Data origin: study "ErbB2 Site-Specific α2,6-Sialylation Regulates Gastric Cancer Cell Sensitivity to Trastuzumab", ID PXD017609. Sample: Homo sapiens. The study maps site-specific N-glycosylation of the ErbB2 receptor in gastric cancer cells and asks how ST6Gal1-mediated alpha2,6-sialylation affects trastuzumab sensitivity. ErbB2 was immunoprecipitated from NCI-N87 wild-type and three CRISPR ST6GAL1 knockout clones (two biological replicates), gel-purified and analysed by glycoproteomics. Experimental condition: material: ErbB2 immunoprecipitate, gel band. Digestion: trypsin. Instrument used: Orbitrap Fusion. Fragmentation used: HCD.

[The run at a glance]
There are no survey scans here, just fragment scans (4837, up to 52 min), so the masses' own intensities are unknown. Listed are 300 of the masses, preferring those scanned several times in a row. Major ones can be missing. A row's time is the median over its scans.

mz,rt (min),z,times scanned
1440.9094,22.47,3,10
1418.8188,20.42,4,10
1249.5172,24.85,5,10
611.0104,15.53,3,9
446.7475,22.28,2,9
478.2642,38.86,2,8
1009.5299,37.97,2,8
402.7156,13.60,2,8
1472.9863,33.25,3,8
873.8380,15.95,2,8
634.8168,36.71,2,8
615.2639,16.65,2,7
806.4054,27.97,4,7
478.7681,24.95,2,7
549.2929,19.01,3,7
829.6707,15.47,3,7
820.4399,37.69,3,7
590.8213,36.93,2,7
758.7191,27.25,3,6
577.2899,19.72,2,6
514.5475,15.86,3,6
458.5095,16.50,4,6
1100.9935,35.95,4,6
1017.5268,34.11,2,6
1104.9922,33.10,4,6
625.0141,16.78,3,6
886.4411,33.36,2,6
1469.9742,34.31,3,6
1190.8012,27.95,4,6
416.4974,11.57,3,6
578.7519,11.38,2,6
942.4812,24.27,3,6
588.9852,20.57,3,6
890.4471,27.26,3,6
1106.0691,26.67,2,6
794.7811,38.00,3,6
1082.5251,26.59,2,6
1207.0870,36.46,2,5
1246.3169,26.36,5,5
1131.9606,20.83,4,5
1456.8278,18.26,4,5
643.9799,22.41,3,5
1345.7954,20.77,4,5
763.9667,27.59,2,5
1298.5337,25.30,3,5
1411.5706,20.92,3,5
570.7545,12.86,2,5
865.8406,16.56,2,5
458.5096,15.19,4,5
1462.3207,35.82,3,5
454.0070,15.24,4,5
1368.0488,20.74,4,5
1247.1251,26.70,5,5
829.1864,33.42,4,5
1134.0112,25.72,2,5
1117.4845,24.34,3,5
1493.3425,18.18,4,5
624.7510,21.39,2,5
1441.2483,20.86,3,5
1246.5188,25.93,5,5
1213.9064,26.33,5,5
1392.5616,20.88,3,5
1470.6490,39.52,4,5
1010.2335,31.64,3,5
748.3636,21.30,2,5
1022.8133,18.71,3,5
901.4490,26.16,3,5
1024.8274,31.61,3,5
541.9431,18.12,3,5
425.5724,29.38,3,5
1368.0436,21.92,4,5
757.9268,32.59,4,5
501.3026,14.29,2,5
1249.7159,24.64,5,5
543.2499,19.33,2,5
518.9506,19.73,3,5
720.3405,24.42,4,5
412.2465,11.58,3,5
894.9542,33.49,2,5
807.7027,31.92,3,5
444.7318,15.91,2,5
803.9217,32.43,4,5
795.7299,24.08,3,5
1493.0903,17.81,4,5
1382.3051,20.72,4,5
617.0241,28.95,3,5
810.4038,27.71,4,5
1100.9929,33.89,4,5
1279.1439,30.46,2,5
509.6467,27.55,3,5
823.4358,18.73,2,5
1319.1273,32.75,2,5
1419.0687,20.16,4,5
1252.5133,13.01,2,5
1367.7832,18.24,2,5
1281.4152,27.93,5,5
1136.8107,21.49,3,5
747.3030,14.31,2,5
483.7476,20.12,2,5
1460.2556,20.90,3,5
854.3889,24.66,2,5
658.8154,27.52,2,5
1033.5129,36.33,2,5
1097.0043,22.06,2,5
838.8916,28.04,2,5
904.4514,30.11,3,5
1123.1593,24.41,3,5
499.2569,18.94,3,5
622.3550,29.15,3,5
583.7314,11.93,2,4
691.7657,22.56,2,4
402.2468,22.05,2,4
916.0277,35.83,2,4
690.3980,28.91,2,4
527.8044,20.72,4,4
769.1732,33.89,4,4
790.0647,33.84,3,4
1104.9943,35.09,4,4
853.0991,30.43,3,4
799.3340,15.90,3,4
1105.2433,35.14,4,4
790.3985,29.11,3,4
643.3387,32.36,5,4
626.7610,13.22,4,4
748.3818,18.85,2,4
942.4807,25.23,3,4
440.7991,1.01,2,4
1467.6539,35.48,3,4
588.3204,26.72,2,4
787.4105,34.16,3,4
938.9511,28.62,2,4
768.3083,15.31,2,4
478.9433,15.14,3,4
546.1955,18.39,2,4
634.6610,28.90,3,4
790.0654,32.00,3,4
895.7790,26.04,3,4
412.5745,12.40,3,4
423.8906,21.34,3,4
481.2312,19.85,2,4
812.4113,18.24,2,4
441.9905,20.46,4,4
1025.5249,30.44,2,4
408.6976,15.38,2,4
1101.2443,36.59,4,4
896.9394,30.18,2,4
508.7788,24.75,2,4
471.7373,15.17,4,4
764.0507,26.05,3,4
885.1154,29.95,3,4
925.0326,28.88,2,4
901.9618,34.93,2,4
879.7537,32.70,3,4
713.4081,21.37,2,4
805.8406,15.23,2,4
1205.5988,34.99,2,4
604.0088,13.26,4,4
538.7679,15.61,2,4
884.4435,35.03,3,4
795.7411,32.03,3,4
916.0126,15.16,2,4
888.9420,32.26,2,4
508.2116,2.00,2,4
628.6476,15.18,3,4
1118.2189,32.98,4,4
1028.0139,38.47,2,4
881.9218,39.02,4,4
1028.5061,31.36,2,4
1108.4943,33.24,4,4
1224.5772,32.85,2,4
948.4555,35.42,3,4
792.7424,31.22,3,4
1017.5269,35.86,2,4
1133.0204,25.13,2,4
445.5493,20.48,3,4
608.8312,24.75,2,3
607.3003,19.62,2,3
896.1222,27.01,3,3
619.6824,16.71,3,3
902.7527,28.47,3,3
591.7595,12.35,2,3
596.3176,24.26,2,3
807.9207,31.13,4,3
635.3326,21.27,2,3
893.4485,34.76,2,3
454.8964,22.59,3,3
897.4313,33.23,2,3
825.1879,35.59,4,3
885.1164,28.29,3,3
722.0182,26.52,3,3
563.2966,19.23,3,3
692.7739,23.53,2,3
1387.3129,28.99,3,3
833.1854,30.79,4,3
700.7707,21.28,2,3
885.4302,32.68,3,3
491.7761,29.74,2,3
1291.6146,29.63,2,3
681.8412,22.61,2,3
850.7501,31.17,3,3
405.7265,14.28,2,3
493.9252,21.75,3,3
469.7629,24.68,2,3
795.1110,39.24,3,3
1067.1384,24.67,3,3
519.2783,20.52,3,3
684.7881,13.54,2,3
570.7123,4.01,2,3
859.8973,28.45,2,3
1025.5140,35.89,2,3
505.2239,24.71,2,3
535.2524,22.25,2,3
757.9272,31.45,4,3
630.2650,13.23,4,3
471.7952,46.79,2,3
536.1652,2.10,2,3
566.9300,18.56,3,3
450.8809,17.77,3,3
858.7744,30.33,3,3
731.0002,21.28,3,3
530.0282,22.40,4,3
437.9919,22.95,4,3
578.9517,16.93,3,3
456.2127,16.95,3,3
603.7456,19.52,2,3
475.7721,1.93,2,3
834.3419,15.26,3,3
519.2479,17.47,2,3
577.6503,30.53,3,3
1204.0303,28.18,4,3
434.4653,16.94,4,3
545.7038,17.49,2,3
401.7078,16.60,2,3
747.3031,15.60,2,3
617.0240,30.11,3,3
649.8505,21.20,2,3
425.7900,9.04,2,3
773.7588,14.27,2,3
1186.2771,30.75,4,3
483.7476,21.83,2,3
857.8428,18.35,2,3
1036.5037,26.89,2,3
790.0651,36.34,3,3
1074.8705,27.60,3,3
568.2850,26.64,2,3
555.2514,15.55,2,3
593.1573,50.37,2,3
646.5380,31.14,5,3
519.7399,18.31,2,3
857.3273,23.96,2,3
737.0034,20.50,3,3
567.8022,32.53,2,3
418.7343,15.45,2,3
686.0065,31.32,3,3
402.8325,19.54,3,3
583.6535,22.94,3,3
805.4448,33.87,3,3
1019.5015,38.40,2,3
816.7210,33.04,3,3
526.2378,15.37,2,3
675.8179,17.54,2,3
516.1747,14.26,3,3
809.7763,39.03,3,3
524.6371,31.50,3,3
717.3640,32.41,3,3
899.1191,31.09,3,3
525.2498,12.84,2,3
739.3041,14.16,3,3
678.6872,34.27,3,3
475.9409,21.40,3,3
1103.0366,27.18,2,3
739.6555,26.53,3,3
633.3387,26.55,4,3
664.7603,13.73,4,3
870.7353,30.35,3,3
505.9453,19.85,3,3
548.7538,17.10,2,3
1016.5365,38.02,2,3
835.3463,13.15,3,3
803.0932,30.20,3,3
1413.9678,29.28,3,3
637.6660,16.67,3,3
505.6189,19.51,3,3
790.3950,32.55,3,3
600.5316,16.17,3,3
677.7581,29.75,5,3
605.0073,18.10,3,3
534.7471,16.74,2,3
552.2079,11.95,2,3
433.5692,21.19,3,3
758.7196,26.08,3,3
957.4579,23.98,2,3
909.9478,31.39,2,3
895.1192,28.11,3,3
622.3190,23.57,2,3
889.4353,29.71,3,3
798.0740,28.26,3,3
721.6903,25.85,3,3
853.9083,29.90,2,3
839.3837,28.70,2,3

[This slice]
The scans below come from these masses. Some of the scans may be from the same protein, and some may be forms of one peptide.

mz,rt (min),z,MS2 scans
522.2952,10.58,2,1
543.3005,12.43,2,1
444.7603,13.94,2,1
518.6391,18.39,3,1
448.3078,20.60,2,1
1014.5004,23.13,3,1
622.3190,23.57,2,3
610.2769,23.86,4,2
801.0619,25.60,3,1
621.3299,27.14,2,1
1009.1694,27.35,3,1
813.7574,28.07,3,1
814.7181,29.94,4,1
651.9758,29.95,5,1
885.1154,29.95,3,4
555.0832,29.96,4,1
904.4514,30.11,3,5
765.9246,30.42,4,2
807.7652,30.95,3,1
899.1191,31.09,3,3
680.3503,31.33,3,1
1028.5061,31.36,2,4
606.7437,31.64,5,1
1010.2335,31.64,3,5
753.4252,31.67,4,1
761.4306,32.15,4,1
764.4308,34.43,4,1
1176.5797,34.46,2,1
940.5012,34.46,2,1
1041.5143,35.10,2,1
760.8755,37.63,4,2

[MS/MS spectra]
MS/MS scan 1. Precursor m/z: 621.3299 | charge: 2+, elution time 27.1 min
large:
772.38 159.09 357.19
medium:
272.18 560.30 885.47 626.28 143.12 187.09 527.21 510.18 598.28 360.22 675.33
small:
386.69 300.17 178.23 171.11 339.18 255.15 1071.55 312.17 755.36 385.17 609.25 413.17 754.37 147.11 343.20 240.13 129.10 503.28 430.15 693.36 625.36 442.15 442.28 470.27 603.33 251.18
Annotation: 147.11 y1 +K | 360.22 y3 +NV | 503.28 y4 +E(+14.02) | 560.30 y5 +G | 675.33 y6 +D | 772.38 y7 +P | 386.69 y7++ | 885.47 y8 +I | 1071.55 y9 +W | 171.11 b2 +GI | 357.19 b3 +W | 470.27 b4 +I | 129.10 y1-H2O | 343.20 y3-NH3 | 754.37 y7-H2O | 755.36 y7-NH3 | 339.18 b3-H2O | 143.12 a2 | 272.18 internal IW-CO | 300.17 internal IW | 413.17 internal PDGE(+14.02) | 430.15 internal DGE(+14.02)N | 527.21 internal PDGE(+14.02)N | 626.28 internal PDGE(+14.02)NV | 159.09 imm W
Likeliest peptide: GIWIPDGE(+14.02)NVK (probable, 90%)
Source protein: Receptor tyrosine-protein kinase erbB-2 (ERBB2, P04626)

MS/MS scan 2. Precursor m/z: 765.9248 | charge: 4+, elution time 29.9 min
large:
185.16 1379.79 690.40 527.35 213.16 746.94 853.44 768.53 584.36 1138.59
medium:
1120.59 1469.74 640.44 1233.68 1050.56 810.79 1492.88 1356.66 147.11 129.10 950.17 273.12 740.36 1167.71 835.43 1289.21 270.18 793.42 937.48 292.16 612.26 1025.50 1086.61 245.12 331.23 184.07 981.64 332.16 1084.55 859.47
Annotation: 147.11 y1 +K | 331.23 y3 +AI | 527.35 y5 +PV | 640.44 y6 +I | 768.53 y7 +K | 981.64 y9 +NV | 1167.71 y11 +GE | 584.36 y11++ | 1379.79 y13 +PD | 690.40 y13++ | 1492.88 y14 +I | 746.94 y14++ | 1086.61 y19++ | 859.47 y23+++ | 950.17 y27+++ | 213.16 b2 +VL | 270.18 b3 +G | 129.10 y1-H2O | 185.16 a2 | 273.12 internal GSGA | 292.16 internal YK | 332.16 internal IW(+31.99) | 612.26 internal PDGENV
Likeliest peptide: VLGSGAFGTVYKGIW(+31.99)IPDGENVKIPVAIK (outside chance, 35%)
Source protein: Receptor tyrosine-protein kinase erbB-2 (ERBB2, P04626), if the peptide is right

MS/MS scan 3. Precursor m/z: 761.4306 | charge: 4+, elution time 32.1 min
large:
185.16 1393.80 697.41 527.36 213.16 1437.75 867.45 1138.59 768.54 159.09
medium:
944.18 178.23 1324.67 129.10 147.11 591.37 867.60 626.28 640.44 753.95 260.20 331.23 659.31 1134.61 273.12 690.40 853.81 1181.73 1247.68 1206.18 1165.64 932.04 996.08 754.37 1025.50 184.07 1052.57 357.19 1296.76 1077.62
Annotation: 147.11 y1 +K | 260.20 y2 +I | 331.23 y3 +A | 527.36 y5 +PV | 640.44 y6 +I | 768.54 y7 +K | 867.60 y8 +V | 1181.73 y11 +GE(+14.02)N | 591.37 y11++ | 1296.76 y12 +D | 1393.80 y13 +P | 697.41 y13++ | 753.95 y14++ +I | 932.04 y17++ +GIW | 996.08 y18++ +K | 1077.62 y19++ +Y | 1206.18 y22++ +GTV | 944.18 y27+++ | 213.16 b2 +VL | 129.10 y1-H2O | 185.16 a2 | 273.12 internal GSGA | 357.19 internal GIW | 626.28 internal PDGE(+14.02)NV | 159.09 imm W
Likeliest peptide: VLGSGAFGTVYKGIWIPDGE(+14.02)NVKIPVAIK (probable, 85%)
Source protein: Receptor tyrosine-protein kinase erbB-2 (ERBB2, P04626)

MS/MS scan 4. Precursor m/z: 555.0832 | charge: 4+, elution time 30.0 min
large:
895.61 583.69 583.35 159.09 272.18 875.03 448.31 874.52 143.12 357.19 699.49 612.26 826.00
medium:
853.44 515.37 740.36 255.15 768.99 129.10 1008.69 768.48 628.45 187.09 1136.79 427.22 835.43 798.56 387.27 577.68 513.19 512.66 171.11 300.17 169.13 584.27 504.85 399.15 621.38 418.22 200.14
Against scan 1, this peptide measures about 975.66 Da heavier. Shared peaks include scan 1's b2 and b3. Moved by the same mass, divided by the ion's charge: that scan's y7++ to 874.52 (y16++ here).
Annotation: 387.27 y3 +VLR | 515.37 y4 +K | 628.45 y5 +I | 699.49 y6 +A | 798.56 y7 +V | 895.61 y8 +P | 448.31 y8++ | 1008.69 y9 +I | 504.85 y9++ | 1136.79 y10 +K | 768.48 y14++ | 512.66 y14+++ | 826.00 y15++ +D | 874.52 y16++ +P | 583.35 y16+++ | 171.11 b2 +GI | 357.19 b3 +W | 143.12 a2 | 272.18 internal IW-CO | 300.17 internal IW | 399.15 internal PDGE | 513.19 internal PDGEN | 612.26 internal PDGENV | 159.09 imm W | 583.69 y16+++ 13C | 768.99 y14++ 13C | 875.03 y16++ 13C
Likeliest peptide: GIWIPDGENVKIPVAIKVLR (secure, 99%)
Source protein: Receptor tyrosine-protein kinase erbB-2 (ERBB2, P04626)

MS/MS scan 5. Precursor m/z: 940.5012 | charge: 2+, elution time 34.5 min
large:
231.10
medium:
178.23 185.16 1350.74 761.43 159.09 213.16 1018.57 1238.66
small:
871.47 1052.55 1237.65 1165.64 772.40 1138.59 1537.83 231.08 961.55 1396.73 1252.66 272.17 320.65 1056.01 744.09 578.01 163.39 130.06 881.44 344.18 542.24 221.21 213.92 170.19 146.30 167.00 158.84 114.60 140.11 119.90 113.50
Annotation: 231.10 y2 +PD | 344.18 y3 +I | 213.16 b2 +VL | 1052.55 b11 | 1237.65 b13 +KG | 1350.74 b14 +I | 772.40 b9-H2O | 871.47 b10-H2O | 185.16 a2 | 159.09 imm W | 1238.66 b13 13C
Likeliest peptide: VLGSGAFGTVYKGIWIPD (probable, 85%)
Source protein: Receptor tyrosine-protein kinase erbB-2 (ERBB2, P04626)

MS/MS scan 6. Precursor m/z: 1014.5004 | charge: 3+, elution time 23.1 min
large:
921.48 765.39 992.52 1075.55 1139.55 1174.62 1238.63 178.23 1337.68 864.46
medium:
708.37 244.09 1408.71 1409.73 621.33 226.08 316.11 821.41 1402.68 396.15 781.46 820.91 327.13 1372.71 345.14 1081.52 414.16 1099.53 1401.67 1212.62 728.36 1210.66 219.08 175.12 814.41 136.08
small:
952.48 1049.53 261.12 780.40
Annotation: 175.12 y1 +R | 621.33 y5 | 708.37 y6 +S | 765.39 y7 +G | 864.46 y8 +V | 921.48 y9 +G | 992.52 y10 +A | 1139.55 y11 +M(+15.99) | 1401.67 y13 +YV | 244.09 b2 +EN | 345.14 b3 +T | 728.36 b7 | 1099.53 b10 +NKE | 1212.62 b11 +I | 820.91 b15++ | 1075.55 y11-CH4SO | 1174.62 y12-CH4SO | 1337.68 y13-CH4SO | 1408.71 y14-CH4SO | 226.08 b2-H2O | 327.13 b3-H2O | 414.16 b4-H2O | 952.48 b9-H2O | 1081.52 b10-H2O | 219.08 internal M(+15.99)A | 261.12 internal PY | 316.11 internal DEA | 136.08 imm Y | 821.41 b15++ 13C | 1402.68 y13 13C
Likeliest peptide: ENTSPKANKEILDEAYVM(+15.99)AGVGSPYVSR (secure, 99%)
Source protein: Receptor tyrosine-protein kinase erbB-2 (ERBB2, P04626)

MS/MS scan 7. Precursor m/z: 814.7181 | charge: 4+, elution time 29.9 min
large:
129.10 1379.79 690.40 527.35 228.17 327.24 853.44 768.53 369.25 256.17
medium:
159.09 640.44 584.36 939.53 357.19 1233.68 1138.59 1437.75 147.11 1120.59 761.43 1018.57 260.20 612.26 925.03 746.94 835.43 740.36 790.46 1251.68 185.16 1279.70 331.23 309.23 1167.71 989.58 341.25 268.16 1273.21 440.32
Compared with scan 3, the neutral mass is about 213.15 Da heavier. Shared peaks include that scan's y1, y2, y3, y5, y6 and y7.
Annotation: 147.11 y1 +K | 260.20 y2 +I | 331.23 y3 +A | 527.35 y5 +PV | 640.44 y6 +I | 768.53 y7 +K | 1167.71 y11 | 584.36 y11++ | 1379.79 y13 +PD | 690.40 y13++ | 746.94 y14++ +I | 925.03 y17++ +GIW | 228.17 b2 +VK | 327.24 b3 +V | 440.32 b4 +L | 1279.70 b13 | 129.10 y1-H2O | 309.23 b3-H2O | 268.16 internal PVA | 341.25 internal KVL | 357.19 internal GIW | 612.26 internal PDGENV | 159.09 imm W
Likeliest peptide: VKVLGSGAFGTVYKGIWIPDGENVKIPVAIK (probable, 90%)
Source protein: Receptor tyrosine-protein kinase erbB-2 (ERBB2, P04626)

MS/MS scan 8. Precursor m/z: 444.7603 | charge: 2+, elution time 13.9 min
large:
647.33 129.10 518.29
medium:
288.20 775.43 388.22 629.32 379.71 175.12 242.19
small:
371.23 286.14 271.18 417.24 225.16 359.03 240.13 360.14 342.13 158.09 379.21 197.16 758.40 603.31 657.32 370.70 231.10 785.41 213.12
Annotation: 175.12 y1 +R | 288.20 y2 +L | 417.24 y3 +E | 518.29 y4 +T | 647.33 y5 +E | 775.43 y6 +K | 388.22 y6++ | 242.19 b2 +LK | 371.23 b3 +E | 158.09 y1-NH3 | 271.18 y2-NH3 | 629.32 y5-H2O | 758.40 y6-NH3 | 379.21 y6-H2O++ | 379.71 y6-NH3++ | 225.16 b2-NH3 | 231.10 internal ET | 342.13 internal ETE-H2O | 360.14 internal ETE
Likeliest peptide: LKETELR (secure, 99%)
Source protein: Receptor tyrosine-protein kinase erbB-2 (ERBB2, P04626)

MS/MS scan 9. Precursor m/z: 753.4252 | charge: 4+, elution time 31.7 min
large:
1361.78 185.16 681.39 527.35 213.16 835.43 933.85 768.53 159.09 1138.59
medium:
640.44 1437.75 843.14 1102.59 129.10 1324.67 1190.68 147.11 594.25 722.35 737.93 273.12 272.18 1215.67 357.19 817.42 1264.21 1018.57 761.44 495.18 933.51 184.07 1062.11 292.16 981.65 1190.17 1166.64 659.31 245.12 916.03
Annotation: 147.11 y1 +K | 527.35 y5 | 640.44 y6 +I | 768.53 y7 +K | 981.65 y9 +NV | 1361.78 y13 | 681.39 y13++ | 737.93 y14++ +I | 916.03 y17++ +GIW | 1190.17 y22++ | 933.51 y27+++ | 213.16 b2 +VL | 129.10 y1-H2O | 185.16 a2 | 273.12 internal GSGA | 292.16 internal YK | 357.19 internal GIW | 495.18 internal PD(-18.01)GEN | 594.25 internal PD(-18.01)GENV | 159.09 imm W | 933.85 y27+++ 13C | 1190.68 y22++ 13C
Likeliest peptide: VLGSGAFGTVYKGIWIPD(-18.01)GENVKIPVAIK (outside chance, 30%); else VLGSGAFGTVYKGIWIPDGE(-18.01)NVKIPVAIK (outside chance, 10%)
Source protein: Receptor tyrosine-protein kinase erbB-2 (ERBB2, P04626), if the peptide is right

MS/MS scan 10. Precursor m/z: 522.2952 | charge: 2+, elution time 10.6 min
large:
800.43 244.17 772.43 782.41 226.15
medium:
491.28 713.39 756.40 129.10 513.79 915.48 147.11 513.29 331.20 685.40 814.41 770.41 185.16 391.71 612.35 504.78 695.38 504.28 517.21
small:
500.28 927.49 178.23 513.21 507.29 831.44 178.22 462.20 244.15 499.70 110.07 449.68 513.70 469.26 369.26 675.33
Annotation: 147.11 y1 +K | 244.17 y2 +P | 331.20 y3 +S | 675.33 y6 +ENT | 831.44 y7 +R | 369.26 b3 +VLR | 612.35 b5 +EN | 713.39 b6 +T | 800.43 b7 +S | 129.10 y1-H2O | 226.15 y2-H2O | 814.41 y7-NH3 | 927.49 y8-NH3 | 695.38 b6-H2O | 782.41 b7-H2O | 391.71 b7-H2O++ | 185.16 a2 | 685.40 a6 | 772.43 a7 | 513.29 precursor-H2O++ | 513.79 precursor-NH3++
Likeliest peptide: VLRENTSPK (secure, 99%)
Source protein: Receptor tyrosine-protein kinase erbB-2 (ERBB2, P04626)

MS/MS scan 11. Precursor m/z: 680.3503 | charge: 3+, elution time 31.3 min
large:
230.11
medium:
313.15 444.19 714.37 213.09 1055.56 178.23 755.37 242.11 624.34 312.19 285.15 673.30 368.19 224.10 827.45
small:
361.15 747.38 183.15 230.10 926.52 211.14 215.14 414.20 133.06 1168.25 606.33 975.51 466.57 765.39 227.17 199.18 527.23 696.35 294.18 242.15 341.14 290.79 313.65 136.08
Annotation: 133.06 y1 +N | 230.11 y2 +P | 361.15 y3 +M | 673.30 y7 | 227.17 b2 +LL | 714.37 b6 | 827.45 b7 +L | 926.52 b8 +V | 1055.56 b9 +E | 213.09 y2-NH3 | 696.35 b6-H2O | 199.18 a2 | 183.15 internal PL-CO | 211.14 internal PL | 215.14 internal LT | 224.10 internal PSG-H2O | 242.11 internal PSG | 242.15 internal LQ | 294.18 internal PLT-H2O | 312.19 internal PLT | 313.15 internal PSGA | 444.19 internal PSGAM
Likeliest peptide: LLQETELVEPLTPSGAMPN (secure, 99%)
Source protein: Receptor tyrosine-protein kinase erbB-2 (ERBB2, P04626)

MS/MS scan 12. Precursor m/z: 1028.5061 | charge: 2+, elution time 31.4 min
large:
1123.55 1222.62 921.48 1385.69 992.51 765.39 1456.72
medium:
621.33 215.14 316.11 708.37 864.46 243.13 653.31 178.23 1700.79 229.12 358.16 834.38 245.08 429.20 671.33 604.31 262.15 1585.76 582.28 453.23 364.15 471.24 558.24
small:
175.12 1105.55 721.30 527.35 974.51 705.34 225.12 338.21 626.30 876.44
Relative to scan 6, the neutral mass is about 985.48 Da lighter. Recurring here: scan 6's y1, y5, y6, y7, y8, y9 and y10.
Annotation: 175.12 y1 +R | 262.15 y2 +S | 621.33 y5 +PYV | 708.37 y6 +S | 765.39 y7 +G | 864.46 y8 +V | 921.48 y9 +G | 992.51 y10 +A | 1123.55 y11 +M | 1222.62 y12 +V | 1385.69 y13 +Y | 1456.72 y14 +A | 1585.76 y15 +E | 1700.79 y16 +D | 243.13 b2 +EI | 471.24 b4 +LD | 671.33 b6 +EA | 834.38 b7 +Y | 604.31 y5-NH3 | 974.51 y10-H2O | 1105.55 y11-H2O | 225.12 b2-H2O | 338.21 b3-H2O | 453.23 b4-H2O | 582.28 b5-H2O | 653.31 b6-H2O | 215.14 a2 | 229.12 internal LD | 245.08 internal DE | 316.11 internal DEA | 358.16 internal LDE | 364.15 internal EAY | 429.20 internal LDEA
Likeliest peptide: EILDEAYVMAGVGSPYVSR (secure, 99%)
Source protein: Receptor tyrosine-protein kinase erbB-2 (ERBB2, P04626)

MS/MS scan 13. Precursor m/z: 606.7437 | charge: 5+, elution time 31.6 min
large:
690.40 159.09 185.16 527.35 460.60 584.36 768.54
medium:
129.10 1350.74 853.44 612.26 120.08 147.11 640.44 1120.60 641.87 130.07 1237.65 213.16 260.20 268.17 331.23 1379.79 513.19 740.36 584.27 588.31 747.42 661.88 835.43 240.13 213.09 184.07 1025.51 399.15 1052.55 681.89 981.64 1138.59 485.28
Annotation: 147.11 y1 +K | 260.20 y2 +I | 331.23 y3 +A | 527.35 y5 +PV | 640.44 y6 +I | 768.54 y7 +K | 981.64 y9 +NV | 584.36 y11++ +GE | 641.87 y12++ +D | 1379.79 y13 +P | 690.40 y13++ | 460.60 y13+++ | 213.16 b2 +VL | 485.28 b6 | 1052.55 b11 | 1237.65 b13 +KG | 1350.74 b14 +I | 129.10 y1-H2O | 681.89 y13-NH3++ | 185.16 a2 | 213.09 internal PD | 268.17 internal PVA | 399.15 internal PDGE | 513.19 internal PDGEN | 612.26 internal PDGENV | 120.08 imm F | 159.09 imm W
Likeliest peptide: VLGSGAFGTVYKGIWIPDGENVKIPVAIK isolated at M+1 (secure, 99%)
Source protein: Receptor tyrosine-protein kinase erbB-2 (ERBB2, P04626)

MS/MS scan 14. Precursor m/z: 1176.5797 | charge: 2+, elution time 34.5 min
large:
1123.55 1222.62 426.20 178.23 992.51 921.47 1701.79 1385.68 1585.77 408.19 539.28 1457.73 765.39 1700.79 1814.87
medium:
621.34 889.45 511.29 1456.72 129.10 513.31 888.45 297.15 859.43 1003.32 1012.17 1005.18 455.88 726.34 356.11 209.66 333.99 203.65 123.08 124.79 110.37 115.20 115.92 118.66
Compared with scan 12, this peptide measures about 296.15 Da heavier. Recurring here: that scan's y9, y10, y11, y12, y13, y14, y15 and y16. Moved by the same mass: scan 12's b2 to 539.28 (b5 here).
Annotation: 621.34 y5 | 765.39 y7 +GS | 921.47 y9 +GV | 992.51 y10 +A | 1123.55 y11 +M | 1222.62 y12 +V | 1385.68 y13 +Y | 1456.72 y14 +A | 1585.77 y15 +E | 1700.79 y16 +D | 297.15 b3 +AN(-17.03)K | 426.20 b4 +E | 539.28 b5 +I | 408.19 b4-H2O | 511.29 a5 | 1701.79 y16 13C
Likeliest peptide: AN(-17.03)KEILDEAYVMAGVGSPYVSR (uncertain, 60%)
Source protein: Receptor tyrosine-protein kinase erbB-2 (ERBB2, P04626), if the peptide is right

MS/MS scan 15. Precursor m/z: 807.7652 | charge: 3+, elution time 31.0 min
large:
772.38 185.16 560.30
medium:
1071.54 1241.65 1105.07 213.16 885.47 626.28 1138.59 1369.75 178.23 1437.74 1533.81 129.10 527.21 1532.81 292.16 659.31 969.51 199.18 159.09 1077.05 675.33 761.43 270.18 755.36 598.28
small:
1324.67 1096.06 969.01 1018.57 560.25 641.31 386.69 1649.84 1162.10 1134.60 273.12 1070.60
Compared with scan 3, this peptide measures about 621.42 Da lighter. The peaks in common include that scan's b2. Moved by the same mass, divided by the ion's charge: that scan's y11 to 560.30 (y5 here), y12 to 675.33 (y6 here), y13 to 772.38 (y7 here), y13++ to 386.69 (y7++ here).
Annotation: 560.30 y5 | 675.33 y6 +D | 772.38 y7 +P | 386.69 y7++ | 885.47 y8 +I | 1071.54 y9 +W | 1241.65 y11 +GI | 1369.75 y12 +K | 1532.81 y13 +Y | 969.01 y17++ | 1105.07 y21++ | 213.16 b2 +VL | 270.18 b3 +G | 129.10 y1-H2O | 755.36 y7-NH3 | 1096.06 y21-H2O++ | 185.16 a2 | 273.12 internal GSGA | 292.16 internal YK | 527.21 internal PDGE(+14.02)N | 626.28 internal PDGE(+14.02)NV | 159.09 imm W | 1533.81 y13 13C
Likeliest peptide: VLGSGAFGTVYKGIWIPDGE(+14.02)NVK (probable, 85%)
Source protein: Receptor tyrosine-protein kinase erbB-2 (ERBB2, P04626)

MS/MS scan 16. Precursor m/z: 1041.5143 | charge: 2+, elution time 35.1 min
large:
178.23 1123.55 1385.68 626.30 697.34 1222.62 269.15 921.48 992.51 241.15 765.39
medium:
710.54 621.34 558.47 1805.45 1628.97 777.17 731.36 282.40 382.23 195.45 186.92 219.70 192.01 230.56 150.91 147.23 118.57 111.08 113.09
Compared with scan 12, this peptide measures about 26.02 Da heavier. Shared peaks include that scan's y5, y7, y9, y10, y11, y12 and y13. Shifted by that mass: scan 12's b2 to 269.15, b6 to 697.34.
Annotation: 621.34 y5 | 765.39 y7 +GS | 921.48 y9 +GV | 992.51 y10 +A | 1123.55 y11 +M | 1222.62 y12 +V | 1385.68 y13 +Y | 269.15 b2 +(+26.02)-EI | 382.23 b3 +L | 626.30 b5 +DE | 697.34 b6 +A | 241.15 a2
Likeliest peptide: (+26.02)-EILDEAYVMAGVGSPYVSR (probable, 90%)
Source protein: Receptor tyrosine-protein kinase erbB-2 (ERBB2, P04626)

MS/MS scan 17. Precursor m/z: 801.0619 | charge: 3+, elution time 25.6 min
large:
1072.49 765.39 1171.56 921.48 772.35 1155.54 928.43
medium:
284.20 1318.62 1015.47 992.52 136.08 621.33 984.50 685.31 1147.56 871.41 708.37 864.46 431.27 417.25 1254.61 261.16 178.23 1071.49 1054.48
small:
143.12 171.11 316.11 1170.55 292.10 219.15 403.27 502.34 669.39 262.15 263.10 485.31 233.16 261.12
Compared with scan 12, this peptide measures about 345.17 Da heavier. The peaks in common include scan 12's y2, y5, y6, y7, y8, y9 and y10.
Annotation: 262.15 y2 +SR | 621.33 y5 +PYV | 708.37 y6 +S | 765.39 y7 +G | 864.46 y8 +V | 921.48 y9 +G | 992.52 y10 +A | 1155.54 y11 +M(+31.99) | 1254.61 y12 +V | 669.39 b6 | 984.50 b9 +DEA | 1147.56 b10 +Y | 292.10 internal M(+31.99)AG | 316.11 internal DEA | 136.08 imm Y
Likeliest peptide: ANKEILDEAYVM(+31.99)AGVGSPYVSR (probable, 90%)
Source protein: Receptor tyrosine-protein kinase erbB-2 (ERBB2, P04626)

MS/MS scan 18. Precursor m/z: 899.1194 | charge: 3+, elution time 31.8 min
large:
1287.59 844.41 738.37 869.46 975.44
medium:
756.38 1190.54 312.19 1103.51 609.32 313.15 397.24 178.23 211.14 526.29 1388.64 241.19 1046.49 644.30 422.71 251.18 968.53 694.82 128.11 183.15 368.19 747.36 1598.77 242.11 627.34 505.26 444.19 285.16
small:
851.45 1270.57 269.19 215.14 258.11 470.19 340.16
Annotation: 505.26 y4 | 747.36 y6 +NQ | 844.41 y7 +P | 422.71 y7++ | 975.44 y8 +M | 1046.49 y9 +A | 1103.51 y10 +G | 1190.54 y11 +S | 1287.59 y12 +P | 644.30 y12++ | 1388.64 y13 +T | 694.82 y13++ | 1598.77 y15 +PL | 269.19 b2 +(+42.01)-LL | 397.24 b3 +Q | 526.29 b4 +E | 627.34 b5 +T | 756.38 b6 +E | 869.46 b7 +L | 968.53 b8 +V | 1270.57 y12-NH3 | 251.18 b2-H2O | 609.32 b5-H2O | 738.37 b6-H2O | 851.45 b7-H2O | 128.11 a1 | 241.19 a2 | 183.15 internal PL-CO | 211.14 internal PL | 215.14 internal LT | 242.11 internal PSG | 258.11 internal QE | 312.19 internal PLT | 313.15 internal PSGA | 340.16 internal PNQ | 444.19 internal PSGAM
Likeliest peptide: (+42.01)-LLQETELVEPLTPSGAMPNQAQMR (probable, 90%)
Source protein: Receptor tyrosine-protein kinase erbB-2 (ERBB2, P04626)

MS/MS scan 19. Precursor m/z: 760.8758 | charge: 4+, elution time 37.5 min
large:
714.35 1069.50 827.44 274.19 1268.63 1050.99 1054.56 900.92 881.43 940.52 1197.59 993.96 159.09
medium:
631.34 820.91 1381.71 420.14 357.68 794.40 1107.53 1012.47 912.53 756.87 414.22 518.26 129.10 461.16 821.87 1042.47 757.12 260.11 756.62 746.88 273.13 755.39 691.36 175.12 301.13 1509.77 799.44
Annotation: 175.12 y1 +R | 274.19 y2 +V | 518.26 y4 +ED | 631.34 y5 +L | 794.40 y6 +Y | 881.43 y7 +S | 1012.47 y8 +M | 1069.50 y9 +G | 1197.59 y10 +K | 1268.63 y11 +A | 1381.71 y12 +I | 691.36 y12++ | 1509.77 y13 +Q | 755.39 y13++ | 820.91 y14++ +M | 900.92 y15++ +C(+57.02) | 993.96 y16++ +W | 1050.99 y17++ +N | 1107.53 y18++ +L | 714.35 b7 | 357.68 b7++ | 827.44 b8 +L | 414.22 b8++ | 940.52 b9 +L | 1054.56 b10 +N | 746.88 y13-NH3++ | 1042.47 y17-NH3++ | 821.87 b14-NH3++ | 799.44 a8 | 912.53 a9 | 756.62 precursor-NH3++++ | 260.11 internal MQ | 273.13 internal NW-CO | 301.13 internal NW | 420.14 internal C(+57.02)MQ | 461.16 internal NWC(+57.02) | 159.09 imm W | 756.87 precursor-NH3++++ 13C | 757.12 precursor-NH3++++ 13C2
Likeliest peptide: GRLGSQDLLNWC(+57.02)MQIAKGMSYLEDVR (secure, 99%)
Source protein: Receptor tyrosine-protein kinase erbB-2 (ERBB2, P04626)

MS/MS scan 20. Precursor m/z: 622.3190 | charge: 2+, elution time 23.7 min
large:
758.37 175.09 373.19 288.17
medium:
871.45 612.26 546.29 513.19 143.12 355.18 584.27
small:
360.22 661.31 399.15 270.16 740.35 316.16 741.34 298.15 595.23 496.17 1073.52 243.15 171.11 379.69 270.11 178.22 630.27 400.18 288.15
Against scan 1, this peptide measures about 1.98 Da heavier. Recurring here: that scan's b2 and y3. Shifted by that mass: that scan's y9 to 1073.52.
Annotation: 360.22 y3 +NVK | 546.29 y5 +GE | 661.31 y6 +D | 758.37 y7 +P | 379.69 y7++ | 871.45 y8 +I | 1073.52 y9 +W(+15.99) | 171.11 b2 +GI | 373.19 b3 +W(+15.99) | 740.35 y7-H2O | 741.34 y7-NH3 | 355.18 b3-H2O | 143.12 a2 | 270.11 internal PDG | 288.17 internal IW(+15.99)-CO | 316.16 internal IW(+15.99) | 399.15 internal PDGE | 400.18 internal GENV | 513.19 internal PDGEN | 612.26 internal PDGENV
Likeliest peptide: GIW(+15.99)IPDGENVK (probable, 90%)
Source protein: Receptor tyrosine-protein kinase erbB-2 (ERBB2, P04626)

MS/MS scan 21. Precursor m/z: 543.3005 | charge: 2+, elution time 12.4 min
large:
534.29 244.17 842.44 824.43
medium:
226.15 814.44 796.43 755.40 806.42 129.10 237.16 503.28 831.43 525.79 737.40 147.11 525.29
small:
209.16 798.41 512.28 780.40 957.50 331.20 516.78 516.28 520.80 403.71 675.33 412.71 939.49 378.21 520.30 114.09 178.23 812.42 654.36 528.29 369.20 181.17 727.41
Compared with scan 10, this peptide measures about 42.01 Da heavier. Recurring here: scan 10's y1, y2, y3, y6 and y7. Moved by the same mass: scan 10's b5 to 654.36, b6 to 755.40, b7 to 842.44.
Annotation: 147.11 y1 +K | 244.17 y2 +P | 331.20 y3 +S | 675.33 y6 +ENT | 831.43 y7 +R | 654.36 b5 | 755.40 b6 +T | 378.21 b6++ | 842.44 b7 +S | 939.49 b8 +P | 129.10 y1-H2O | 226.15 y2-H2O | 237.16 b2-H2O | 737.40 b6-H2O | 369.20 b6-H2O++ | 824.43 b7-H2O | 412.71 b7-H2O++ | 114.09 a1 | 727.41 a6 | 814.44 a7 | 534.29 precursor-H2O++
Likeliest peptide: (+42.01)-VLRENTSPK (favoured, 80%)
Source protein: Receptor tyrosine-protein kinase erbB-2 (ERBB2, P04626), if the peptide is right

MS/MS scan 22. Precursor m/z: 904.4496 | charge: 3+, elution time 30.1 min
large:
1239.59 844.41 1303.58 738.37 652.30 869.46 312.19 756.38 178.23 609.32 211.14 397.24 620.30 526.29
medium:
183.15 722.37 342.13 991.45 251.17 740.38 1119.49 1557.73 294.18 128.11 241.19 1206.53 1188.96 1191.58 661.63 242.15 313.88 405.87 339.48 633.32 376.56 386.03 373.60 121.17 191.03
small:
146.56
Annotation: 633.32 y5 | 844.41 y7 +PN | 991.45 y8 +M(+15.99) | 1119.49 y10 +GA | 1206.53 y11 +S | 1303.58 y12 +P | 652.30 y12++ | 397.24 b3 +(+42.01)-LLQ | 526.29 b4 +E | 756.38 b6 +TE | 869.46 b7 +L | 1239.59 y12-CH4SO | 620.30 y12-CH4SO++ | 251.17 b2-H2O | 609.32 b5-H2O | 738.37 b6-H2O | 128.11 a1 | 241.19 a2 | 183.15 internal PL-CO | 211.14 internal PL | 242.15 internal LQ | 294.18 internal PLT-H2O | 312.19 internal PLT
Likeliest peptide: (+42.01)-LLQETELVEPLTPSGAM(+15.99)PNQAQMR (uncertain, 40%)
Source protein: Receptor tyrosine-protein kinase erbB-2 (ERBB2, P04626), if the peptide is right

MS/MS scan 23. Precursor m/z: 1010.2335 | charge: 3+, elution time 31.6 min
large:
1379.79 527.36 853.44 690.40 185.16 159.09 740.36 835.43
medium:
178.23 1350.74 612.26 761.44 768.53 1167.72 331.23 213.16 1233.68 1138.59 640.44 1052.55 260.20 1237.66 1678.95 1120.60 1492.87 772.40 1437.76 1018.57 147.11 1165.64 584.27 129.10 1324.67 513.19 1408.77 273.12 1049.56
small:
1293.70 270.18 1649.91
Against scan 3, this peptide measures about 14.01 Da lighter. Shared peaks include scan 3's b2, y1, y2, y3, y5, y6 and y7. Shifted by that mass, divided by the ion's charge: that scan's y11 to 1167.72, y13 to 1379.79, y13++ to 690.40.
Annotation: 147.11 y1 +K | 260.20 y2 +I | 331.23 y3 +A | 527.36 y5 +PV | 640.44 y6 +I | 768.53 y7 +K | 1167.72 y11 | 1379.79 y13 +PD | 690.40 y13++ | 1492.87 y14 +I | 1678.95 y15 +W | 1408.77 y27++ | 213.16 b2 +VL | 270.18 b3 +G | 1237.66 b13 | 1350.74 b14 +I | 1649.91 b16 +WI | 129.10 y1-H2O | 772.40 b9-H2O | 185.16 a2 | 273.12 internal GSGA | 513.19 internal PDGEN | 612.26 internal PDGENV | 159.09 imm W
Likeliest peptide: VLGSGAFGTVYKGIWIPDGENVKIPVAIK (secure, 99%)
Source protein: Receptor tyrosine-protein kinase erbB-2 (ERBB2, P04626)

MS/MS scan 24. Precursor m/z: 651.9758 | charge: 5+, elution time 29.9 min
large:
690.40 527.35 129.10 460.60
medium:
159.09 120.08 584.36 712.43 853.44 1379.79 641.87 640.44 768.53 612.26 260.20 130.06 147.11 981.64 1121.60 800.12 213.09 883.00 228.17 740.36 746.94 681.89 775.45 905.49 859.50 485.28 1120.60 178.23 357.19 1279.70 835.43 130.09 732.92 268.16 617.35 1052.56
Same neutral mass as scan 7, at another charge and at about the same time. Shared peaks include scan 7's y2, y5, y6, y7, y11++, y13, y13++ and y14++.
Annotation: 147.11 y1 +K | 260.20 y2 +I | 527.35 y5 +PVA | 640.44 y6 +I | 768.53 y7 +K | 981.64 y9 +NV | 584.36 y11++ +GE | 641.87 y12++ +D | 1379.79 y13 +P | 690.40 y13++ | 460.60 y13+++ | 746.94 y14++ +I | 228.17 b2 +VK | 712.43 b8 | 859.50 b9 +F | 1279.70 b13 | 732.92 b15++ +KG | 129.10 y1-H2O | 130.09 y1-NH3 | 681.89 y13-NH3++ | 213.09 internal PD | 268.16 internal PVA | 357.19 internal GIW | 485.28 internal KGIW | 612.26 internal PDGENV | 120.08 imm F | 159.09 imm W
Likeliest peptide: VKVLGSGAFGTVYKGIWIPDGENVKIPVAIK (secure, 99%)
Source protein: Receptor tyrosine-protein kinase erbB-2 (ERBB2, P04626)

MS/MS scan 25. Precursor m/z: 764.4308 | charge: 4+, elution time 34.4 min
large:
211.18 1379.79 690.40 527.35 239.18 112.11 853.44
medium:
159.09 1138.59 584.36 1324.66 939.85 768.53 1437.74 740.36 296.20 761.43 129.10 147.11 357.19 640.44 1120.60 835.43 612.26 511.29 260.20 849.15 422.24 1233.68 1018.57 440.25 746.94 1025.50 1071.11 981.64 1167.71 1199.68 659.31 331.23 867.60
Compared with scan 23, the neutral mass is about 26.02 Da heavier. Shared peaks include scan 23's y2, y3, y5, y6, y7, y11, y13 and y13++. Shifted by that mass: scan 23's b2 to 239.18, b3 to 296.20.
Annotation: 147.11 y1 +K | 260.20 y2 +I | 331.23 y3 +A | 527.35 y5 +PV | 640.44 y6 +I | 768.53 y7 +K | 867.60 y8 +V | 981.64 y9 +N | 1167.71 y11 +GE | 584.36 y11++ | 1379.79 y13 +PD | 690.40 y13++ | 746.94 y14++ +I | 239.18 b2 +(+26.02)-VL | 296.20 b3 +G | 440.25 b5 +SG | 511.29 b6 +A | 129.10 y1-H2O | 422.24 b5-H2O | 211.18 a2 | 357.19 internal GIW | 612.26 internal PDGENV | 159.09 imm W
Likeliest peptide: (+26.02)-VLGSGAFGTVYKGIWIPDGENVKIPVAIK (probable, 90%)
Source protein: Receptor tyrosine-protein kinase erbB-2 (ERBB2, P04626)

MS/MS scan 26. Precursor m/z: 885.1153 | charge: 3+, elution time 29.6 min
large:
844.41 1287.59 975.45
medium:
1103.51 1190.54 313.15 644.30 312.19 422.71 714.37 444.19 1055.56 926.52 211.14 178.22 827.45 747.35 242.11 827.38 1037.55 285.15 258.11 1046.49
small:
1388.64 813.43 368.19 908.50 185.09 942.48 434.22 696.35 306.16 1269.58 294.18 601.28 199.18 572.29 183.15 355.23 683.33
Relative to scan 18, this peptide measures about 42.01 Da lighter. The peaks in common include scan 18's y7++, y8, y9, y10, y11, y12, y12++ and y13. Shifted by that mass: that scan's b3 to 355.23, b6 to 714.37, b7 to 827.45, b8 to 926.52.
Annotation: 306.16 y2 +MR | 434.22 y3 +Q | 747.35 y6 +NQA | 844.41 y7 +P | 422.71 y7++ | 975.45 y8 +M | 1046.49 y9 +A | 1103.51 y10 +G | 1190.54 y11 +S | 1287.59 y12 +P | 644.30 y12++ | 1388.64 y13 +T | 355.23 b3 +LLQ | 714.37 b6 +ETE | 827.45 b7 +L | 926.52 b8 +V | 1055.56 b9 +E | 827.38 y7-NH3 | 1269.58 y12-H2O | 696.35 b6-H2O | 908.50 b8-H2O | 1037.55 b9-H2O | 199.18 a2 | 183.15 internal PL-CO | 185.09 internal PS | 211.14 internal PL | 242.11 internal PSG | 258.11 internal QE | 294.18 internal PLT-H2O | 312.19 internal PLT | 313.15 internal PSGA | 444.19 internal PSGAM
Likeliest peptide: LLQETELVEPLTPSGAMPNQAQMR (secure, 99%)
Source protein: Receptor tyrosine-protein kinase erbB-2 (ERBB2, P04626)

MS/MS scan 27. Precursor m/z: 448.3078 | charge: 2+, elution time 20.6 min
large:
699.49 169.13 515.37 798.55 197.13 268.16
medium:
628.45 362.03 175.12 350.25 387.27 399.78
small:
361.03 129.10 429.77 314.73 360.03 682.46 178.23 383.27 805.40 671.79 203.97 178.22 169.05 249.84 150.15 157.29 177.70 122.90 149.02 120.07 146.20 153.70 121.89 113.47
Relative to scan 4, the neutral mass is about 1321.70 Da lighter. The peaks in common include scan 4's y3, y4, y5, y6 and y7.
Annotation: 175.12 y1 +R | 387.27 y3 +VL | 515.37 y4 +K | 628.45 y5 +I | 314.73 y5++ | 699.49 y6 +A | 350.25 y6++ | 798.55 y7 +V | 399.78 y7++ | 197.13 b2 +PV | 268.16 b3 +A | 682.46 y6-NH3 | 169.13 a2
Likeliest peptide: PVAIKVLR (secure, 99%)
Source protein: Receptor tyrosine-protein kinase erbB-2 (ERBB2, P04626)

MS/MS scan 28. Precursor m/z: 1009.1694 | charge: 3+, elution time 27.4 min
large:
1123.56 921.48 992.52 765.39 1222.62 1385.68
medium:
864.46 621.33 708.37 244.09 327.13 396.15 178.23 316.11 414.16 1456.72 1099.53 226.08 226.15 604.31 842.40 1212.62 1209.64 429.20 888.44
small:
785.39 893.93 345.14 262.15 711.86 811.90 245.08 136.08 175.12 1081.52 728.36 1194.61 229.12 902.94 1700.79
Relative to scan 6, the neutral mass is about 15.99 Da lighter. Recurring here: scan 6's b11, y1, y5, y6, y7, y8, y9 and y10. Shifted by that mass: that scan's y11 to 1123.56, y13 to 1385.68.
Annotation: 175.12 y1 +R | 262.15 y2 +S | 621.33 y5 +PYV | 708.37 y6 +S | 765.39 y7 +G | 864.46 y8 +V | 921.48 y9 +G | 992.52 y10 +A | 1123.56 y11 +M | 1222.62 y12 +V | 1385.68 y13 +Y | 1456.72 y14 +A | 1700.79 y16 +DE | 244.09 b2 +EN | 345.14 b3 +T | 728.36 b7 | 842.40 b8 +N | 1099.53 b10 +KE | 1212.62 b11 +I | 785.39 b14++ +LDE | 1081.52 b20++ | 604.31 y5-NH3 | 226.08 b2-H2O | 327.13 b3-H2O | 414.16 b4-H2O | 1194.61 b11-H2O | 711.86 b13-H2O++ | 811.90 b15-H2O++ | 893.93 b16-NH3++ | 226.15 internal PK | 229.12 internal LD | 245.08 internal DE | 316.11 internal DEA | 429.20 internal LDEA | 136.08 imm Y
Likeliest peptide: ENTSPKANKEILDEAYVMAGVGSPYVSR (secure, 99%)
Source protein: Receptor tyrosine-protein kinase erbB-2 (ERBB2, P04626)

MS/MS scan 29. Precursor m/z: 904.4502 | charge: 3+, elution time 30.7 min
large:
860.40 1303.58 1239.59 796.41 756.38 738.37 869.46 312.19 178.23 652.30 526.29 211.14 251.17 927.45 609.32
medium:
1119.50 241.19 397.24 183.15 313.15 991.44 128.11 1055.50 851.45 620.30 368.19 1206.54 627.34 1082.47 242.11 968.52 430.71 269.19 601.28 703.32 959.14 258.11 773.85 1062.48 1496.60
Against scan 18, the neutral mass is about 15.99 Da heavier. The peaks in common include scan 18's b2, b3, b4, b5, b6, b7 and b8. Shifted by that mass, divided by the ion's charge: that scan's y7 to 860.40, y7++ to 430.71, y8 to 991.44, y9 to 1062.48, y10 to 1119.50.
Annotation: 860.40 y7 | 430.71 y7++ | 991.44 y8 +M | 1062.48 y9 +A | 1119.50 y10 +G | 1206.54 y11 +S | 1303.58 y12 +P | 652.30 y12++ | 269.19 b2 +(+42.01)-LL | 397.24 b3 +Q | 526.29 b4 +E | 627.34 b5 +T | 756.38 b6 +E | 869.46 b7 +L | 968.52 b8 +V | 796.41 y7-CH4SO | 927.45 y8-CH4SO | 1055.50 y10-CH4SO | 1239.59 y12-CH4SO | 620.30 y12-CH4SO++ | 251.17 b2-H2O | 609.32 b5-H2O | 738.37 b6-H2O | 851.45 b7-H2O | 128.11 a1 | 241.19 a2 | 183.15 internal PL-CO | 211.14 internal PL | 242.11 internal PSG | 258.11 internal QE | 312.19 internal PLT | 313.15 internal PSGA
Likeliest peptide: (+42.01)-LLQETELVEPLTPSGAMPNQAQM(+15.99)R (probable, 85%)
Source protein: Receptor tyrosine-protein kinase erbB-2 (ERBB2, P04626)

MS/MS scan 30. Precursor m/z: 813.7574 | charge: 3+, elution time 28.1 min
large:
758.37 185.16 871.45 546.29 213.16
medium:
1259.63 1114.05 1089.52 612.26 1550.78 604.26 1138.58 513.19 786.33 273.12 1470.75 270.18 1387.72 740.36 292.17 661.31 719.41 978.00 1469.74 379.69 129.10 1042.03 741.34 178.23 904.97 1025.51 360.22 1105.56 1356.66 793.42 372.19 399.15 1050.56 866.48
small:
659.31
Relative to scan 15, this peptide measures about 17.98 Da heavier. The peaks in common include that scan's b2 and b3. Moved by the same mass, divided by the ion's charge: that scan's y9 to 1089.52, y11 to 1259.63, y12 to 1387.72, y13 to 1550.78, y17++ to 978.00.
Annotation: 360.22 y3 +NVK | 546.29 y5 +GE | 661.31 y6 +D | 758.37 y7 +P | 379.69 y7++ | 871.45 y8 +I | 1089.52 y9 +W(+31.99) | 1259.63 y11 +GI | 1387.72 y12 +K | 1550.78 y13 +Y | 978.00 y17++ | 1042.03 y19++ +GA | 1114.05 y21++ +GS | 213.16 b2 +VL | 270.18 b3 +G | 129.10 y1-H2O | 740.36 y7-H2O | 741.34 y7-NH3 | 185.16 a2 | 273.12 internal GSGA | 292.17 internal YK | 399.15 internal PDGE | 513.19 internal PDGEN | 612.26 internal PDGENV
Likeliest peptide: VLGSGAFGTVYKGIW(+31.99)IPDGENVK (probable, 90%)
Source protein: Receptor tyrosine-protein kinase erbB-2 (ERBB2, P04626)

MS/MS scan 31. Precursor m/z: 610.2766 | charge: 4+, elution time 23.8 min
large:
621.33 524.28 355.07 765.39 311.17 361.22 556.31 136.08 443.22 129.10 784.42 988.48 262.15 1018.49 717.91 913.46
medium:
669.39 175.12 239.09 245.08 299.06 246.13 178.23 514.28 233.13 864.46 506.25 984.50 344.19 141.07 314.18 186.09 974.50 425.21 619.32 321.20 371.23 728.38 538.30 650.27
Annotation: none
Likeliest peptide: none found

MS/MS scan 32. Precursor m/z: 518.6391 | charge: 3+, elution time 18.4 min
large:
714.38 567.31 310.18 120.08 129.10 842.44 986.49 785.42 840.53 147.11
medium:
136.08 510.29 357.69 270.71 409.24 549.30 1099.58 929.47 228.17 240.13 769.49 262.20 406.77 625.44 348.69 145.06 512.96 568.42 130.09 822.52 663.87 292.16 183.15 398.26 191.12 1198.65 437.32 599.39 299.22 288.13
Annotation: 147.11 y1 +K | 310.18 y2 +Y | 409.24 y3 +V | 510.29 y4 +T | 567.31 y5 +G | 714.38 y6 +F | 357.69 y6++ | 785.42 y7 +A | 842.44 y8 +G | 929.47 y9 +S | 986.49 y10 +G | 1099.58 y11 +L | 1198.65 y12 +V | 663.87 y13++ +K | 228.17 b2 +KV | 568.42 b5 +KVL | 625.44 b6 +G | 769.49 b8 +SG | 840.53 b9 +A | 129.10 y1-H2O | 130.09 y1-NH3 | 292.16 y2-H2O | 549.30 y5-H2O | 348.69 y6-H2O++ | 437.32 b4-H2O | 822.52 b9-H2O | 512.96 precursor-NH3+++ | 145.06 internal GS | 120.08 imm F | 136.08 imm Y
Likeliest peptide: KVKVLGSGAFGTVYK (secure, 99%)
Source protein: Receptor tyrosine-protein kinase erbB-2 (ERBB2, P04626)

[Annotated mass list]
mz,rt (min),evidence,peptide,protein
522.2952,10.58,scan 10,VLRENTSPK,ERBB2
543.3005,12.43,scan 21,(+42.01)-VLRENTSPK (uncertain),"ERBB2, if the peptide is right"
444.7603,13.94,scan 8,LKETELR,ERBB2
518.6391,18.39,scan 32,KVKVLGSGAFGTVYK,ERBB2
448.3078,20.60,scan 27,PVAIKVLR,ERBB2
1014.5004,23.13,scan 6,ENTSPKANKEILDEAYVM(+15.99)AGVGSPYVSR,ERBB2
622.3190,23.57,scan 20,GIW(+15.99)IPDGENVK,ERBB2
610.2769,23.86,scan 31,no label,-
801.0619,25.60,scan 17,ANKEILDEAYVM(+31.99)AGVGSPYVSR,ERBB2
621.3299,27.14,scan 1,GIWIPDGE(+14.02)NVK,ERBB2
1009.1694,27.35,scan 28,ENTSPKANKEILDEAYVMAGVGSPYVSR,ERBB2
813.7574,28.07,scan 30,VLGSGAFGTVYKGIW(+31.99)IPDGENVK,ERBB2
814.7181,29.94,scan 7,VKVLGSGAFGTVYKGIWIPDGENVKIPVAIK,ERBB2
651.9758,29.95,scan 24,VKVLGSGAFGTVYKGIWIPDGENVKIPVAIK,ERBB2
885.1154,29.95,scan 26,LLQETELVEPLTPSGAMPNQAQMR,ERBB2
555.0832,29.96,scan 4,GIWIPDGENVKIPVAIKVLR,ERBB2
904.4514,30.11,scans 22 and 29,(+42.01)-LLQETELVEPLTPSGAMPNQAQM(+15.99)R,ERBB2
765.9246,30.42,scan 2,VLGSGAFGTVYKGIW(+31.99)IPDGENVKIPVAIK (only a guess),"ERBB2, if the peptide is right"
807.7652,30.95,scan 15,VLGSGAFGTVYKGIWIPDGE(+14.02)NVK,ERBB2
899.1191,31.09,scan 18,(+42.01)-LLQETELVEPLTPSGAMPNQAQMR,ERBB2
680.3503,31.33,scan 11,LLQETELVEPLTPSGAMPN,ERBB2
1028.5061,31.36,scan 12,EILDEAYVMAGVGSPYVSR,ERBB2
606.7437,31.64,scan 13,VLGSGAFGTVYKGIWIPDGENVKIPVAIK isolated at M+1,ERBB2
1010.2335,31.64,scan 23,VLGSGAFGTVYKGIWIPDGENVKIPVAIK,ERBB2
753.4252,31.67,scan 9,VLGSGAFGTVYKGIWIPD(-18.01)GENVKIPVAIK (only a guess),"ERBB2, if the peptide is right"
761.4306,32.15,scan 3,VLGSGAFGTVYKGIWIPDGE(+14.02)NVKIPVAIK,ERBB2
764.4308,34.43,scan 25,(+26.02)-VLGSGAFGTVYKGIWIPDGENVKIPVAIK,ERBB2
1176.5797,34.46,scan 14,AN(-17.03)KEILDEAYVMAGVGSPYVSR (uncertain),"ERBB2, if the peptide is right"
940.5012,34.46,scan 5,VLGSGAFGTVYKGIWIPD,ERBB2
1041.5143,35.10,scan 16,(+26.02)-EILDEAYVMAGVGSPYVSR,ERBB2
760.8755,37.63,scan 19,GRLGSQDLLNWC(+57.02)MQIAKGMSYLEDVR,ERBB2

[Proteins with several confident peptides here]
- Scans 1, 3, 4, 5, 6, 7, 8, 10, 11, 12, 13, 15, 16, 17, 18, 19, 20, 23, 24, 25, 26, 27, 28, 29, 30 and 32: 16 peptides of Receptor tyrosine-protein kinase erbB-2 (ERBB2, P04626). These scans cover residues 690-713, 715-784 and 815-840 of its 1255 residues. Scans 2, 9, 14, 21 and 22 may belong here too.